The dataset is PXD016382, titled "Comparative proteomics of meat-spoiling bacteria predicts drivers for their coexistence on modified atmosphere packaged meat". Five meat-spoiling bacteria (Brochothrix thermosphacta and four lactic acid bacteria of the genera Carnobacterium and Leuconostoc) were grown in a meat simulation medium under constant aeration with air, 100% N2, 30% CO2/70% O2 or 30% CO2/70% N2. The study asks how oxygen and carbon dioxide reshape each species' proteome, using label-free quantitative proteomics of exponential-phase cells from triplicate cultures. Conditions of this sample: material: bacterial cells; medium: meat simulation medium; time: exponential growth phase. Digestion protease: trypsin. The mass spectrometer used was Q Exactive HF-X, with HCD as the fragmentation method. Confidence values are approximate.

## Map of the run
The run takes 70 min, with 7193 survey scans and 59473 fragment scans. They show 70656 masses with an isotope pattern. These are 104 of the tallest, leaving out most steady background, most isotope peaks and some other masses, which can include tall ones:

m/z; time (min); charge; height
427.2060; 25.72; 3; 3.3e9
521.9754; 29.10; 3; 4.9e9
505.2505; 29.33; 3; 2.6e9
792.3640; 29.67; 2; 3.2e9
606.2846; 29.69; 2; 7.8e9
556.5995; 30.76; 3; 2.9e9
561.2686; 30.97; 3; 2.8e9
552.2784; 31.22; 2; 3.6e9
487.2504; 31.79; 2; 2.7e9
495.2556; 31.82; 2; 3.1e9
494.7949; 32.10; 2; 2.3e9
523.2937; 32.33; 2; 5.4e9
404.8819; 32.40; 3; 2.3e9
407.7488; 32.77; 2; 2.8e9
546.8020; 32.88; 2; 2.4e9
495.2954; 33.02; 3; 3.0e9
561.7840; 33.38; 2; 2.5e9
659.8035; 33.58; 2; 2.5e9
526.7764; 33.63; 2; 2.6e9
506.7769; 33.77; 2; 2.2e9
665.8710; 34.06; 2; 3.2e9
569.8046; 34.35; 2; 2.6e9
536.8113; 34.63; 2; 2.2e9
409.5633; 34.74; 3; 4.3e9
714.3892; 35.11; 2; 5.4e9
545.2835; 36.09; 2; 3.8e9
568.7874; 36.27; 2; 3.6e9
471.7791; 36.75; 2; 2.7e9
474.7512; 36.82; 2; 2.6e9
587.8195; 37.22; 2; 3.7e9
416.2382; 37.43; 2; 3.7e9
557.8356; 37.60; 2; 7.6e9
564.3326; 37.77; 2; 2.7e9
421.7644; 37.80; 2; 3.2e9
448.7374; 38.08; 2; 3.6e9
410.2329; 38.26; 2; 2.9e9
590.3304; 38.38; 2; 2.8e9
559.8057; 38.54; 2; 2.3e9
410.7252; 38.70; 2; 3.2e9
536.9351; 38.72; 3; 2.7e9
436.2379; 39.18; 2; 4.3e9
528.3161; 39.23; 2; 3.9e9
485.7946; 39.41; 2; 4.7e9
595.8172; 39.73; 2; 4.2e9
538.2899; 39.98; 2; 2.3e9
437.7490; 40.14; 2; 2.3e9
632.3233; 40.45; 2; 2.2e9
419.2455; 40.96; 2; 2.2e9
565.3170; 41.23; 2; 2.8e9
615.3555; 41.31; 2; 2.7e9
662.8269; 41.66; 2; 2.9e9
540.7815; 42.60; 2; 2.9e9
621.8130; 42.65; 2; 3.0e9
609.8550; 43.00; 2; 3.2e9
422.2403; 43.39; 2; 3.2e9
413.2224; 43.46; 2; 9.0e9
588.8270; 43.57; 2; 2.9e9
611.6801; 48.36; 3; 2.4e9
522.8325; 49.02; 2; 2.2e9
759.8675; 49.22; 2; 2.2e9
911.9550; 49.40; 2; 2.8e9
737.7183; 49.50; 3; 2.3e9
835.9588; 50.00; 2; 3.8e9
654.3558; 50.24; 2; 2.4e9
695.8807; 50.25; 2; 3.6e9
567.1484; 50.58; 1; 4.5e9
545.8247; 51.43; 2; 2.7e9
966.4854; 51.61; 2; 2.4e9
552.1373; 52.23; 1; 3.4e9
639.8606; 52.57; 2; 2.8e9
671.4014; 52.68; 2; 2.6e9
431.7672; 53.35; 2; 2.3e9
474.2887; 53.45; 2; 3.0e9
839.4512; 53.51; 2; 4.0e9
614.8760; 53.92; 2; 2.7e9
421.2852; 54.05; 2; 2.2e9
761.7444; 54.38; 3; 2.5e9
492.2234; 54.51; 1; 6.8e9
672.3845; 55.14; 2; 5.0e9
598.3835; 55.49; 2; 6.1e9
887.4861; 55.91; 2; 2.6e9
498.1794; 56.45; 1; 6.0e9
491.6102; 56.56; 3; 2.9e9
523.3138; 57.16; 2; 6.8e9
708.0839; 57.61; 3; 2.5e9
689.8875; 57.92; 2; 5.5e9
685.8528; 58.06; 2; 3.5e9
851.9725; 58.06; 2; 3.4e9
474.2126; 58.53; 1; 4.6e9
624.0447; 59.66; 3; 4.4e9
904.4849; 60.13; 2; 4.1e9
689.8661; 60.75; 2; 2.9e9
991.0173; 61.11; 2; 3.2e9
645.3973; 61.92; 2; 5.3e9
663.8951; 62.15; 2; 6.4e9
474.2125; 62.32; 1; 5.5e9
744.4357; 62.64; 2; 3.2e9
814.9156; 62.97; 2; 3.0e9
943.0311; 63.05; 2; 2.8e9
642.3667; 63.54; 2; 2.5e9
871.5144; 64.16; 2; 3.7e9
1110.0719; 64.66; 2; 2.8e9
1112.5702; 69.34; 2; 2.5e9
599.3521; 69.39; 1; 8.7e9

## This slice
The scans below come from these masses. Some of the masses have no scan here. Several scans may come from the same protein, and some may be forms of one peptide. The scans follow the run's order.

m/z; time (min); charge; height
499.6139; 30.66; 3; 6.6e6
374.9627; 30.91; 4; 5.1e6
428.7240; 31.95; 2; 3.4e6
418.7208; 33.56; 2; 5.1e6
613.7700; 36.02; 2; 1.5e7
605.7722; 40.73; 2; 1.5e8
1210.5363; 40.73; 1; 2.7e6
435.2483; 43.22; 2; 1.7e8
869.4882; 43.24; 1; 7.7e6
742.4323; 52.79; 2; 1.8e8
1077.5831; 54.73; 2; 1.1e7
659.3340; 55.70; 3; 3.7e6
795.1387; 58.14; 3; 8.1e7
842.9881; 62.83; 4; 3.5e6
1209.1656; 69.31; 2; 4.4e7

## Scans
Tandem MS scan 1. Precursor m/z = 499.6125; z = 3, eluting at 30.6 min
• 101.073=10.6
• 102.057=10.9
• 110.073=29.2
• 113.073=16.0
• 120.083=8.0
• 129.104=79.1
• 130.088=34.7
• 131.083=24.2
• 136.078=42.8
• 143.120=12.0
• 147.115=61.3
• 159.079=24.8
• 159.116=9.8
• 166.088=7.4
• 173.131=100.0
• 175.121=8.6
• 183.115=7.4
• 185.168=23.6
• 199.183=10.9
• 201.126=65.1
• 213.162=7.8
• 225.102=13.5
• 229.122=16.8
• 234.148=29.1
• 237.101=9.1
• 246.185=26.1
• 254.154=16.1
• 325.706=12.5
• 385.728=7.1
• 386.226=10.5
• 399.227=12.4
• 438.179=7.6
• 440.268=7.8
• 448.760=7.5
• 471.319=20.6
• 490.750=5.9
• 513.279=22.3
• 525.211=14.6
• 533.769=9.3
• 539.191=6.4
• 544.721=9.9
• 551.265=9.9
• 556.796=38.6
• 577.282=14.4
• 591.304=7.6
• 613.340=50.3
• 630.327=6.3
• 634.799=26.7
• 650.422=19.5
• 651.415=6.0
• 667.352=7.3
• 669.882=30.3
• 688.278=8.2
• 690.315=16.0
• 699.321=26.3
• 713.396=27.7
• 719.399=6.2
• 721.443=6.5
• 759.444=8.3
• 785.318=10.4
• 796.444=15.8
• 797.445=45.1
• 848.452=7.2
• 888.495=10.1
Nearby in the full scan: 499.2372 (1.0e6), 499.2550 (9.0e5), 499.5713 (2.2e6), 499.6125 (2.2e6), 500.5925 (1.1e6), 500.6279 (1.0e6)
Candidate: ASLLSHEGKN(+0.98)NVVK - 0.55; else ASLLSHEGKNN(+0.98)VVK - 0.40
Fragment matches, taking the likeliest candidate: 173.131: y3(2+), 129.104: y1-H2O, 201.126: int. SL, 147.115: y1, 613.340: y11(2+), 556.796: y10(2+), 130.088: y1-NH3, 669.882: y12(2+), 110.073: Imm-H, 713.396: y13(2+), 246.185: y2, 159.079: b2, 131.083: a2, 513.279: y9(2+), 254.154: b3-H2O, 225.102: int. SH, 102.057: Imm-E, 888.495: y8, 759.444: y7, 183.115: int. SL-H2O, 667.352: b13-NH3(2+)

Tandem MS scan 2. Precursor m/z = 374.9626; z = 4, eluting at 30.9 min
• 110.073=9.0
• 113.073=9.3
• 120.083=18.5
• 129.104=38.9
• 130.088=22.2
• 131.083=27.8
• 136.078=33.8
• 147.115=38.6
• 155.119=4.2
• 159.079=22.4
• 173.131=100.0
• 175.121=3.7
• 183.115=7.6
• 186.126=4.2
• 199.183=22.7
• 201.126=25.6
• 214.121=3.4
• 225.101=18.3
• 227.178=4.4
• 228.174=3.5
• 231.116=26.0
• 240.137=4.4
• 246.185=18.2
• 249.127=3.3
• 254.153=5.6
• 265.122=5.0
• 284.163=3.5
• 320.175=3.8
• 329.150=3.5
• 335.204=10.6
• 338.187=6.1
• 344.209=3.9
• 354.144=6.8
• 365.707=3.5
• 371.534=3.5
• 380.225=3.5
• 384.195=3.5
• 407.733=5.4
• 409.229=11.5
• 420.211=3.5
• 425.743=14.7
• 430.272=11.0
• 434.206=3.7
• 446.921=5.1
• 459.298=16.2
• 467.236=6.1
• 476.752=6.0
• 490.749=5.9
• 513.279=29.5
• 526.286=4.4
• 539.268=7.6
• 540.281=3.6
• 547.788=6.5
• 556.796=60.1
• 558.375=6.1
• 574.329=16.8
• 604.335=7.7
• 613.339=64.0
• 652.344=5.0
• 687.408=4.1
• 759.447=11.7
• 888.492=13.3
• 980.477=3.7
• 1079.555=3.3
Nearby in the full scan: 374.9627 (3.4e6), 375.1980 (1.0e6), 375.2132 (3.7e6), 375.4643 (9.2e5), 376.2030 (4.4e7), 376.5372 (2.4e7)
Candidate: ASLLSHEGKN(+0.98)NVVK - 0.95
Fragment matches: 173.131: y3(2+), 613.339: y11(2+), 556.796: y10(2+), 129.104: y1-H2O, 147.115: y1, 513.279: y9(2+), 131.083: a2, 201.126: int. SL, 199.183: int. LL-CO, 159.079: b2, 130.088: y1-NH3, 225.101: int. SH, 246.185: y2, 574.329: y5, 459.298: y4, 888.492: y8, 759.447: y7, 409.229: y11(3+), 110.073: Imm-H, 604.335: y11-H2O(2+), 183.115: int. SL-H2O, 354.144: int. SHE, 547.788: y10-H2O(2+), 338.187: int. LSH, 254.153: b3-H2O, 446.921: y12(3+), 227.178: int. LL, 186.126: int. GK, 320.175: int. LSH-H2O, 371.534: y10(3+), 228.174: y2-H2O, 380.225: y7(2+), 329.150: int. N(+0.98)NV, 214.121: int. NV

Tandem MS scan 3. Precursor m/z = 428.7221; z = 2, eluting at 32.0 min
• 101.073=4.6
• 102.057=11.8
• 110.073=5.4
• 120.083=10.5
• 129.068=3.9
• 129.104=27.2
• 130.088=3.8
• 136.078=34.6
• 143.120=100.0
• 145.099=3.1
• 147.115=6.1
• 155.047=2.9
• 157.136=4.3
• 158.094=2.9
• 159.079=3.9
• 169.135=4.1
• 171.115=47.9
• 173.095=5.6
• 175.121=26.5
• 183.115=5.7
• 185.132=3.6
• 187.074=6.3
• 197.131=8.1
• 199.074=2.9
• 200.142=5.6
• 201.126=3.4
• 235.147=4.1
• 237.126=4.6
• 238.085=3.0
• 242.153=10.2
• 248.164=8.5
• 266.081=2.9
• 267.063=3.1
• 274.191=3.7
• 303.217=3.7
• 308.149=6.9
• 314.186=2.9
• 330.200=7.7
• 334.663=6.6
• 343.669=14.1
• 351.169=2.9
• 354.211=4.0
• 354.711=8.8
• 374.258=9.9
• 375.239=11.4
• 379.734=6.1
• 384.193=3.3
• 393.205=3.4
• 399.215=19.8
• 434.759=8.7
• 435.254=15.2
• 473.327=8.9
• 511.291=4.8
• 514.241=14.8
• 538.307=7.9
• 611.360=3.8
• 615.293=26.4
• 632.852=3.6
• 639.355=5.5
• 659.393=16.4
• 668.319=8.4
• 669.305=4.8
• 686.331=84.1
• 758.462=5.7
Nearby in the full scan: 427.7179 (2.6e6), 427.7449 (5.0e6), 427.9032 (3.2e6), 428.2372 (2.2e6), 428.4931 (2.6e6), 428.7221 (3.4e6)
Candidate: AVATDSHR - 0.99
Fragment matches: 143.120: a2, 686.331: y6, 171.115: b2, 175.121: y1, 615.293: y5, 399.215: y3, 514.241: y4, 343.669: y6(2+), 242.153: b3, 668.319: y6-H2O, 308.149: y5(2+), 334.663: y6-H2O(2+), 173.095: int. AT, 110.073: Imm-H, 669.305: y6-NH3, 393.205: y7(2+), 145.099: int. AT-CO, 158.094: y1-NH3

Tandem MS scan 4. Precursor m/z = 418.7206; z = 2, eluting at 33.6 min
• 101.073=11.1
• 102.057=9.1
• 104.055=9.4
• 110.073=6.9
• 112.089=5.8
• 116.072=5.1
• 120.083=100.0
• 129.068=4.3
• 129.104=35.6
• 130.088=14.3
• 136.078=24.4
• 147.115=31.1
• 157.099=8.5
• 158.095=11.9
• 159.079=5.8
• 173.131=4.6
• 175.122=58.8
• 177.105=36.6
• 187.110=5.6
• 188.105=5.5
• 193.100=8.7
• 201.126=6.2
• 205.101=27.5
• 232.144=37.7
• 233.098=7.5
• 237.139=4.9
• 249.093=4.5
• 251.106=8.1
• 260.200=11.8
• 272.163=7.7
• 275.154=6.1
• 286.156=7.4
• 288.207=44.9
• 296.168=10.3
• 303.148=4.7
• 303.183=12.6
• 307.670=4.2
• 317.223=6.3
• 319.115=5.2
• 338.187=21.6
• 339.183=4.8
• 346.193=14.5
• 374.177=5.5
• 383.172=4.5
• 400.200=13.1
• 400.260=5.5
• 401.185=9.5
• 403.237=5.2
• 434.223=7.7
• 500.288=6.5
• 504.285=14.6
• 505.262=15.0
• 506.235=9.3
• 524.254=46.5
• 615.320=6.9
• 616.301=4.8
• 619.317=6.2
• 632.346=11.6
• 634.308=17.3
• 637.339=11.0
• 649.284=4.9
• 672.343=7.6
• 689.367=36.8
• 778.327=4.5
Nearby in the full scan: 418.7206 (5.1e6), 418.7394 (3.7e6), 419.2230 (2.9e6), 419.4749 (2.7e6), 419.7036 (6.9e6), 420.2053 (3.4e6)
Candidate: FGQTDIR - 0.99
Fragment matches: 120.083: Imm-F, 175.122: y1, 288.207: y2, 689.367: y6, 177.105: a2, 205.101: b2, 504.285: y4, 158.095: y1-NH3, 632.346: y5, 101.073: Imm-Q, 672.343: y6-NH3, 615.320: y5-NH3, 112.089: Imm-R-NH3, 403.237: y3, 307.670: y5-H2O(2+)

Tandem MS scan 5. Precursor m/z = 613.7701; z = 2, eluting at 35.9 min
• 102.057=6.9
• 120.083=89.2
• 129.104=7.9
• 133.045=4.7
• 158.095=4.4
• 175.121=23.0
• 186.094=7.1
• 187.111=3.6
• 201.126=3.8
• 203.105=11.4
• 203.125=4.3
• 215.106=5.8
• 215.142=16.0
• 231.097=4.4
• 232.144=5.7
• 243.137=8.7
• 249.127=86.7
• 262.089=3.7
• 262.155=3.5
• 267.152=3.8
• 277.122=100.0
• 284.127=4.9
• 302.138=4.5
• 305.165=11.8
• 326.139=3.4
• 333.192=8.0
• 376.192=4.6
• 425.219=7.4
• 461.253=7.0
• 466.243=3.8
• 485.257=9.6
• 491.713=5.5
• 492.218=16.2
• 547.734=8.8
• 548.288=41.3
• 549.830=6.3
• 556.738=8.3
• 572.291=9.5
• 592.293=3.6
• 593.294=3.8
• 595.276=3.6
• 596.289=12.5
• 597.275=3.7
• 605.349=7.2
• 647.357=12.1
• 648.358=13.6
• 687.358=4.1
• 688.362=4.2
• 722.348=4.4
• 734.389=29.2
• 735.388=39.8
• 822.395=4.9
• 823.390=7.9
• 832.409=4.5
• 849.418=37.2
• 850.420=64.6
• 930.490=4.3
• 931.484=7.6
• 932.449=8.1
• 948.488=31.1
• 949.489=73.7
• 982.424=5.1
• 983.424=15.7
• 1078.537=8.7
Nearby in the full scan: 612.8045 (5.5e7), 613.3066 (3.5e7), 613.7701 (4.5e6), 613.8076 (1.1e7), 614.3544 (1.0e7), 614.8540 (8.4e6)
Candidate: TENM(+15.99)YFYSR - 0.99
Fragment matches: 120.083: Imm-F, 175.121: y1, 203.105: a2, 572.291: y4, 425.219: y3, 102.057: Imm-E, 158.095: y1-NH3, 231.097: b2, 262.155: y2

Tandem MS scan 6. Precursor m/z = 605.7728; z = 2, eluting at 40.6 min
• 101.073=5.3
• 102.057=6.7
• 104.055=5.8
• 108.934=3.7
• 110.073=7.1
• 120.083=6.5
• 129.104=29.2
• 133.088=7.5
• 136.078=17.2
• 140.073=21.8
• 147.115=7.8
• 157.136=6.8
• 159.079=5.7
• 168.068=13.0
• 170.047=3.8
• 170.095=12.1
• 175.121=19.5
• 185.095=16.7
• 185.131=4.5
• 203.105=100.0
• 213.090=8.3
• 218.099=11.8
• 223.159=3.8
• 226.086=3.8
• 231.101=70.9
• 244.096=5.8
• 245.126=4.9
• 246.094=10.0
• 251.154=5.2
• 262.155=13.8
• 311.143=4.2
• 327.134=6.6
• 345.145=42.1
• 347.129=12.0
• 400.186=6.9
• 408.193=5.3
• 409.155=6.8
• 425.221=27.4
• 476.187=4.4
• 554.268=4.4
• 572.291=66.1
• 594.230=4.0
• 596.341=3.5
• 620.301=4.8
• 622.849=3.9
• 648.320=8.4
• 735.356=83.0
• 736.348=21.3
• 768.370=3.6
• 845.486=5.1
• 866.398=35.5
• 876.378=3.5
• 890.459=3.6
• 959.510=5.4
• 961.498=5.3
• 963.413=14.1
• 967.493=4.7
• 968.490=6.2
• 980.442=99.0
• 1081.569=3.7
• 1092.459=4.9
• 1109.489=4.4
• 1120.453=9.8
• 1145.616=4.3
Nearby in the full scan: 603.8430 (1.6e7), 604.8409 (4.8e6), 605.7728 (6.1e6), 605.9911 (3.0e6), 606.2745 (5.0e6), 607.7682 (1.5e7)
Against scan 5, the neutral mass is about 15.99 Da lighter. Recurring here: scan 5's b2, y1, y2, y3 and y4.
Candidate: TENMYFYSR - 0.99
Fragment matches: 203.105: a2, 980.442: y7, 735.356: y5, 231.101: b2, 572.291: y4, 345.145: b3, 866.398: y6, 425.221: y3, 175.121: y1, 136.078: Imm-Y, 963.413: y7-NH3, 262.155: y2, 218.099: int. NM-CO, 246.094: int. NM, 213.090: b2-H2O, 102.057: Imm-E, 327.134: b3-H2O, 120.083: Imm-F, 244.096: int. EN, 104.055: Imm-M, 408.193: y3-NH3, 245.126: y2-NH3, 1092.459: y8-NH3, 1109.489: y8, 476.187: b4, 311.143: int. YF, 226.086: int. EN-H2O

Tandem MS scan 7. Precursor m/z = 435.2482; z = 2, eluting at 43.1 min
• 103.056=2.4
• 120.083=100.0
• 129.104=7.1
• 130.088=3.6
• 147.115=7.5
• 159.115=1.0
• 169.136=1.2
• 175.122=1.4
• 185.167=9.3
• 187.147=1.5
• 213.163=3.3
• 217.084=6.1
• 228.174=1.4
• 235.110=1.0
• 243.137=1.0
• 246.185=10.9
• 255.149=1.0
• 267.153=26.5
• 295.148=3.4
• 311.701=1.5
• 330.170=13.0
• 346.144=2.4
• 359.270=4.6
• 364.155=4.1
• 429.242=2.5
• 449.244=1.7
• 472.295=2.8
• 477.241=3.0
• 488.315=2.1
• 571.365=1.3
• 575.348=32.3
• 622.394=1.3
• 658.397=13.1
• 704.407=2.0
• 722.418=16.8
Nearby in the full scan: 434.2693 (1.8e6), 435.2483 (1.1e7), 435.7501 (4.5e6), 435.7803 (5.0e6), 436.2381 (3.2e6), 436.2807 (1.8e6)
Candidate: FFSEIVK - 0.99
Fragment matches: 120.083: Imm-F, 575.348: y5, 267.153: a2, 722.418: y6, 330.170: int. SEI, 246.185: y2, 185.167: int. IV-CO, 147.115: y1, 129.104: y1-H2O, 217.084: int. SE, 359.270: y3, 364.155: int. FSE, 130.088: y1-NH3, 295.148: b2, 213.163: int. IV, 477.241: int. FSEI, 429.242: int. SEIV, 346.144: int. FSE-H2O, 488.315: y4, 704.407: y6-H2O, 228.174: y2-H2O, 243.137: int. EI, 235.110: int. FS

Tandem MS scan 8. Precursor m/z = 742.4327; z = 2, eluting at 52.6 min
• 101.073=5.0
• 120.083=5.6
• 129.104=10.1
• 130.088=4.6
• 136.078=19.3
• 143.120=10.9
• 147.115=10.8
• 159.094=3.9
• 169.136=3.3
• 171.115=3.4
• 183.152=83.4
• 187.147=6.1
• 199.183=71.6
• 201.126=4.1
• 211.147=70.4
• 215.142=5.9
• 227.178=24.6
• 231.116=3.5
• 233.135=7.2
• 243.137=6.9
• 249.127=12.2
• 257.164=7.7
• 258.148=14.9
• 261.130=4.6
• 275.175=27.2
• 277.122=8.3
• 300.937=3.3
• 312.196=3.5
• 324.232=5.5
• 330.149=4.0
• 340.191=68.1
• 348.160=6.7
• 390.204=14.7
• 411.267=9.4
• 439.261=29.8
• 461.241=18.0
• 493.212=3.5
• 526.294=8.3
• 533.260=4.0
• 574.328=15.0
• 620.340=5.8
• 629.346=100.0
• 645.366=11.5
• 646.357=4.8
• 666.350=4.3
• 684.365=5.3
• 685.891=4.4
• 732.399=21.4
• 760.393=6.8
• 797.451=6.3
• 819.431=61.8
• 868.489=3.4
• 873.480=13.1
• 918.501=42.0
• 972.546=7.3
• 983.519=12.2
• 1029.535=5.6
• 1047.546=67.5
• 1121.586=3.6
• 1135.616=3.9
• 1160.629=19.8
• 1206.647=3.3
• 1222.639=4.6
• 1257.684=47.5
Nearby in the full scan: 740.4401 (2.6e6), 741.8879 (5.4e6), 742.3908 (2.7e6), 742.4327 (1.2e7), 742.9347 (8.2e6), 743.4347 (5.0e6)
Candidate: IIPLEVSSALADQK - 0.99
Fragment matches: 629.346: y12(2+), 183.152: int. IP-CO, 199.183: a2, 211.147: int. IP, 340.191: int. PLE, 1047.546: y10, 819.431: y8, 1257.684: y12, 918.501: y9, 439.261: int. PLEV, 275.175: y2, 227.178: b2, 732.399: y7, 1160.629: y11, 461.241: y4, 574.328: y5, 258.148: y2-NH3, 390.204: y3, 645.366: y6, 147.115: y1, 129.104: y1-H2O, 526.294: int. PLEVS, 257.164: y2-H2O, 243.137: int. LE, 215.142: int. LE-CO, 620.340: y12-H2O(2+), 1029.535: y10-H2O, 324.232: b3, 101.073: Imm-Q, 130.088: y1-NH3, 685.891: y13(2+)
Likely interfering peptide: EFAYVLNIEEQK/2 at m/z 741.89, with 277.122: b2, 348.160: b3, 533.260: y4, 760.393: y6, 873.480: y7, 972.546: y8, 1135.616: y9, 1206.647: y10

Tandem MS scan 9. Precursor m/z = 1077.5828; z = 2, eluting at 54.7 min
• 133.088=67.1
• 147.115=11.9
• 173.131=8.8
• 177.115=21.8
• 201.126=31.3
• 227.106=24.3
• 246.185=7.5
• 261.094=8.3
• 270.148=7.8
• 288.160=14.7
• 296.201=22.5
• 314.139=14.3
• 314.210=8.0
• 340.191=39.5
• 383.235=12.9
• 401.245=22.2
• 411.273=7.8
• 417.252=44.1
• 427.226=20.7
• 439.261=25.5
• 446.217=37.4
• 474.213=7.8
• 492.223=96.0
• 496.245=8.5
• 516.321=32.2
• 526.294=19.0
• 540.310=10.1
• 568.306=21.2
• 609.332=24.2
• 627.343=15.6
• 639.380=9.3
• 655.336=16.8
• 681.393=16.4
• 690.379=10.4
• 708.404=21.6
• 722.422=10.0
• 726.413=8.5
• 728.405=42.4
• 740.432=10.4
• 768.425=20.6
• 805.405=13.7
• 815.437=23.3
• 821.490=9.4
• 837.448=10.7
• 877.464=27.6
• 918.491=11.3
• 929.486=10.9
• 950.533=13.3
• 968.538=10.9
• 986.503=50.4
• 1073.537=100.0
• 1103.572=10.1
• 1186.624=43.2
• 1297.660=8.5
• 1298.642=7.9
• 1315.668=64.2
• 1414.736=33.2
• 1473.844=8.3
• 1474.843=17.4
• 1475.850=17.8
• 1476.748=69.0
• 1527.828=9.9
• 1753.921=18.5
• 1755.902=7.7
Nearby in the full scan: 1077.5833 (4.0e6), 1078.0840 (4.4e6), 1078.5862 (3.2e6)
Candidate: ISISPELVEISGNSPDVGNVK - 0.99
Fragment matches: 1073.537: y11, 1315.668: y13, 986.503: y10, 417.252: y4, 1186.624: y12, 728.405: y7, 340.191: int. PEL, 1414.736: y14, 516.321: y5, 201.126: b2, 877.464: y17(2+), 439.261: int. PELV, 227.106: int. PE, 609.332: b6-H2O, 815.437: y8, 296.201: b3-H2O, 401.245: b4, 568.306: int. PELVE, 427.226: int. ISPE, 1753.921: y17, 681.393: int. PELVEI, 627.343: b6, 288.160: int. SIS, 314.139: int. SPE, 950.533: b9-H2O, 383.235: b4-H2O, 147.115: y1, 968.538: b9, 929.486: y9, 740.432: b7, 722.422: b7-H2O, 1527.828: y15, 821.490: b8-H2O, 173.131: a2, 1297.660: y13-H2O, 314.210: b3, 1298.642: y13-NH3, 270.148: int. SIS-H2O, 246.185: y2

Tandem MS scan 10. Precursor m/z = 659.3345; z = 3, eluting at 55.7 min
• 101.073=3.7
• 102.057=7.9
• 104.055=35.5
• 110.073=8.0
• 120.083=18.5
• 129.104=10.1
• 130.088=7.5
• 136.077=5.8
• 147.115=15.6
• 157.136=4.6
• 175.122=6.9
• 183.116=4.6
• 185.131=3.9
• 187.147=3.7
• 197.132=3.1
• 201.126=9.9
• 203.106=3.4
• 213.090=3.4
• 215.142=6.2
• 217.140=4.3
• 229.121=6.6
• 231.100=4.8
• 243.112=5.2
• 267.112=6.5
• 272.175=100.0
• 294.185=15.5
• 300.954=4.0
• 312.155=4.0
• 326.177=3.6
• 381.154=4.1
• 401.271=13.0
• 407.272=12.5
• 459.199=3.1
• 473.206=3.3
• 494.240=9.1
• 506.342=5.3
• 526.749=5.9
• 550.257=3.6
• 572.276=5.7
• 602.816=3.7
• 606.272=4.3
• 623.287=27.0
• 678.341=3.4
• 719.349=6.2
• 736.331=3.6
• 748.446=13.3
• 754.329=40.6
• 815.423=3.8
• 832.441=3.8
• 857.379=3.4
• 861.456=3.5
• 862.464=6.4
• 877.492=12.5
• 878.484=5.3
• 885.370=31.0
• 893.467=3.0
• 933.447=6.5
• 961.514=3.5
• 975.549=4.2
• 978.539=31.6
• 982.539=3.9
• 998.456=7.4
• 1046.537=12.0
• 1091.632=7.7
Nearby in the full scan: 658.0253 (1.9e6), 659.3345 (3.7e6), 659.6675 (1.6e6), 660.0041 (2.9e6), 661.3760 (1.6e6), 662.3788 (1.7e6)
Candidate: HENIEMMITENQVLFK - 0.99
Fragment matches: 754.329: b6, 104.055: Imm-M, 978.539: y8, 885.370: b7, 623.287: b5, 120.083: Imm-F, 147.115: y1, 294.185: y2, 748.446: y6, 877.492: y7, 407.272: y3, 129.104: y1-H2O, 494.240: b4, 110.073: Imm-H, 102.057: Imm-E, 1091.632: y9, 130.088: y1-NH3, 998.456: b8, 267.112: b2, 215.142: int. IT, 506.342: y4, 243.112: int. NQ, 231.100: int. TE, 381.154: b3, 187.147: int. IT-CO, 101.073: Imm-Q, 550.257: b9(2+), 961.514: y8-NH3, 213.090: int. TE-H2O, 857.379: a7, 203.106: int. TE-CO, 473.206: int. TENQ, 197.132: int. IT-H2O
Likely interfering peptide: IPDVM(+15.99)FIVDPR/2 at m/z 659.36, with 175.122: y1, 272.175: y2, 326.177: b3, 719.349: b6, 832.441: b7, 893.467: y7, 1046.537: b9

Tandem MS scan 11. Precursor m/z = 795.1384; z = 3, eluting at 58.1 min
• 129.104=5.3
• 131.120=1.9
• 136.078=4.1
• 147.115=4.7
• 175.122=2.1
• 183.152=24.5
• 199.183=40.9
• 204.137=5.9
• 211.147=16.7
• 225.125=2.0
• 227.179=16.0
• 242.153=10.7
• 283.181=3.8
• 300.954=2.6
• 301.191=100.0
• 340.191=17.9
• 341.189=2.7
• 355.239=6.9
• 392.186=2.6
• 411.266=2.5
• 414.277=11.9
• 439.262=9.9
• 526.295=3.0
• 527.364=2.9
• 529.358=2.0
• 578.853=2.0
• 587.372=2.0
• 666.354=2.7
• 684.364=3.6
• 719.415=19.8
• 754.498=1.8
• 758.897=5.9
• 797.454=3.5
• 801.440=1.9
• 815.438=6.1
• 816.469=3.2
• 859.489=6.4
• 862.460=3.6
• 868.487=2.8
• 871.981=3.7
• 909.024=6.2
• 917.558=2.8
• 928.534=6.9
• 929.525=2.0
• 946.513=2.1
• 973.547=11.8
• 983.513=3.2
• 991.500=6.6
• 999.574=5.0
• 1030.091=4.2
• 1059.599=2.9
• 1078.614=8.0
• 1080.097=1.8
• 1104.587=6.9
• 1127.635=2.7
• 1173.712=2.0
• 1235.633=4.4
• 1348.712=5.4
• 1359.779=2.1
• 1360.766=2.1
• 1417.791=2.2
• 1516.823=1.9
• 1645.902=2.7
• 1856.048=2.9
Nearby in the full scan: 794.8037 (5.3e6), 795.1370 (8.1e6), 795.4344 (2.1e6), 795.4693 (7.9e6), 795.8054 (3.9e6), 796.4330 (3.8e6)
Candidate: IIPLEVSSALADQKYNIIIPGK as its M+1 isotope - 0.99
Fragment matches: 301.191: y3, 199.183: a2, 183.152: int. IP-CO, 719.415: y20(3+), 340.191: int. PLE, 211.147: int. IP, 227.179: b2, 414.277: y4, 973.547: y18(2+), 439.262: int. PLEV, 1078.614: y20(2+), 859.489: y16(2+), 909.024: y17(2+), 204.137: y2, 129.104: y1-H2O, 147.115: y1, 1030.091: y19(2+), 136.078: Imm-Y, 283.181: y3-H2O, 871.981: b16(2+), 526.295: int. PLEVS, 527.364: y5, 1856.048: b17, 917.558: y8, 1359.779: y12, 578.853: y10-NH3(2+), 1173.712: y10, 754.498: y7

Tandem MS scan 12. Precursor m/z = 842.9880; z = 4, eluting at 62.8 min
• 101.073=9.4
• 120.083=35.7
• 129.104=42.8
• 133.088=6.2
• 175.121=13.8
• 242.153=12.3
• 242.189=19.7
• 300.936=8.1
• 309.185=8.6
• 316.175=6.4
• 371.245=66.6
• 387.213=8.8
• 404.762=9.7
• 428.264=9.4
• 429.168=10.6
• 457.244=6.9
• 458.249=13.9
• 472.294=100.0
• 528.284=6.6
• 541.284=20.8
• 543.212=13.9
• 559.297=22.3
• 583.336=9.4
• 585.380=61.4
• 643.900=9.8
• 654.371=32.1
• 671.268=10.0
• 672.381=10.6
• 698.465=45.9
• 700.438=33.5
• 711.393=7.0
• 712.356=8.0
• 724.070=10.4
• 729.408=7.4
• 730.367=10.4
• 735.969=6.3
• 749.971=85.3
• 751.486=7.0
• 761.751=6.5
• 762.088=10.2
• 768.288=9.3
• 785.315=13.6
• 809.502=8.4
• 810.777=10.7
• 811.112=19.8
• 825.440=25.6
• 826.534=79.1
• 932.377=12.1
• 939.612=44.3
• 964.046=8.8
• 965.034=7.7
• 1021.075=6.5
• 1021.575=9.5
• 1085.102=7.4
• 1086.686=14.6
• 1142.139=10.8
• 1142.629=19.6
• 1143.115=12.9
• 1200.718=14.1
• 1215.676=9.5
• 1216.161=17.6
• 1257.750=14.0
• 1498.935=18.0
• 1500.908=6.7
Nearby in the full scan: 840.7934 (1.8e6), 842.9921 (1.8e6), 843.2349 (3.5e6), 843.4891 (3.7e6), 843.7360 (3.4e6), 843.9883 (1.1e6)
Candidate: IKFTSPVRPFILVPSEDNQNFIQLITPVR - 0.90
Fragment matches: 472.294: y4, 749.971: b13(2+), 371.245: y3, 585.380: y5, 698.465: y6, 939.612: y8, 120.083: Imm-F, 700.438: b12(2+), 811.112: b21(3+) M+1, 242.189: b2, 1498.935: b13, 1086.686: y9, 1200.718: y10, 543.212: int. PSEDN, 175.121: y1, 242.153: int. IQ, 810.777: b21(3+), 429.168: int. PSED, 762.088: b20(3+) M+1, 671.268: int. PSEDNQ, 404.762: y7-H2O(2+), 1021.575: b18(2+) M+1, 101.073: Imm-Q, 964.046: b17(2+), 809.502: y7-NH3, 1085.102: b19(2+), 761.751: b20(3+), 1021.075: b18(2+)

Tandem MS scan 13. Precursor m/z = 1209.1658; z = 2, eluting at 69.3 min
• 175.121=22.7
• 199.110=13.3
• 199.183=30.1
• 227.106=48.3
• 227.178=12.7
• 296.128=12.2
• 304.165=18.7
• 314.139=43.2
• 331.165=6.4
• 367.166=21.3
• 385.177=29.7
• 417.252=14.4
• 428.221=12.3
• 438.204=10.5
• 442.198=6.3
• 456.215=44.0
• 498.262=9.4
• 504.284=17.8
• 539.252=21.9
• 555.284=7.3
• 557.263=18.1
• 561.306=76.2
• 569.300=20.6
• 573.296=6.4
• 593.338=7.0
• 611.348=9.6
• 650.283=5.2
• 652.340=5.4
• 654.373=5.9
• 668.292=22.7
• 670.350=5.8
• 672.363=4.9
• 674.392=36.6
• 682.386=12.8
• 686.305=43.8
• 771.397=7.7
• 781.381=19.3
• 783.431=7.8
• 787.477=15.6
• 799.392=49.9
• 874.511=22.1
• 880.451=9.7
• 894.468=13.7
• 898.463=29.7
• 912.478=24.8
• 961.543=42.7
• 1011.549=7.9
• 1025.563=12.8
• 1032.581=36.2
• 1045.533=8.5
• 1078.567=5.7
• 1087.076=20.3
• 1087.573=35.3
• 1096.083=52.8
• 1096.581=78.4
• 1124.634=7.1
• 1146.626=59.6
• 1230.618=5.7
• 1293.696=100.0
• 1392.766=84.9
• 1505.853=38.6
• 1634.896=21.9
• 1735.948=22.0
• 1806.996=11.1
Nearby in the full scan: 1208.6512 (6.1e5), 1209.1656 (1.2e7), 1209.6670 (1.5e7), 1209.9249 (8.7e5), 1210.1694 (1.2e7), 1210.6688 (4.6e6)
Candidate: LIPESAATEIVFNASSLLGSIER - 0.99
Fragment matches: 1293.696: y12, 1392.766: y13, 1096.581: y21(2+) M+1, 561.306: y5, 1146.626: y11, 1096.083: y21(2+), 227.106: int. PE, 456.215: int. PESAA, 314.139: int. PES, 961.543: y9, 1505.853: y14, 674.392: y6, 1032.581: y10, 1087.573: y21-NH3(2+), 199.183: a2, 385.177: int. PESA, 912.478: b9, 175.121: y1, 874.511: y8, 1735.948: y16, 1634.896: y15, 1087.076: y21-H2O(2+), 304.165: y2, 557.263: int. PESAAT, 504.284: y4, 787.477: y7, 417.252: y3, 894.468: b9-H2O, 199.110: int. PE-CO, 682.386: b7, 1025.563: b10, 227.178: b2, 296.128: int. PES-H2O, 1806.996: y17, 611.348: b6, 783.431: b8, 1124.634: b11, 593.338: b6-H2O, 331.165: int. SAAT

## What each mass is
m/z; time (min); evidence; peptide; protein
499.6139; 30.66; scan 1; ASLLSHEGKN(+0.98)NVVK (site uncertain); dnaN
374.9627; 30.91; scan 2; ASLLSHEGKN(+0.98)NVVK; dnaN
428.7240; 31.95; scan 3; AVATDSHR; dnaN
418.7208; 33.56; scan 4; FGQTDIR; dnaN
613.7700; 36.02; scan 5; TENM(+15.99)YFYSR; dnaN
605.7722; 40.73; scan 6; TENMYFYSR; dnaN
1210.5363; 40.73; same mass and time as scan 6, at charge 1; TENMYFYSR; dnaN
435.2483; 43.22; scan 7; FFSEIVK; dnaN
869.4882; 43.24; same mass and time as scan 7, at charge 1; FFSEIVK; dnaN
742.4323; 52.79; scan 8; IIPLEVSSALADQK; dnaN
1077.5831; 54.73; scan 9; ISISPELVEISGNSPDVGNVK; dnaN
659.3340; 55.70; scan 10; HENIEMMITENQVLFK; dnaN
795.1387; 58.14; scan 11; IIPLEVSSALADQKYNIIIPGK as its M+1 isotope; dnaN
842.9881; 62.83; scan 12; IKFTSPVRPFILVPSEDNQNFIQLITPVR; dnaN
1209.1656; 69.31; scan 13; LIPESAATEIVFNASSLLGSIER; dnaN

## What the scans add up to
- Scans 1, 2, 3, 4, 5, 6, 7, 8, 9, 10, 11, 12 and 13: 11 peptides of Beta sliding clamp (dnaN, A0AAW8RG30). These scans cover residues 80-86, 175-182, 187-208, 221-245, 257-314 and 343-378 of its 380 residues.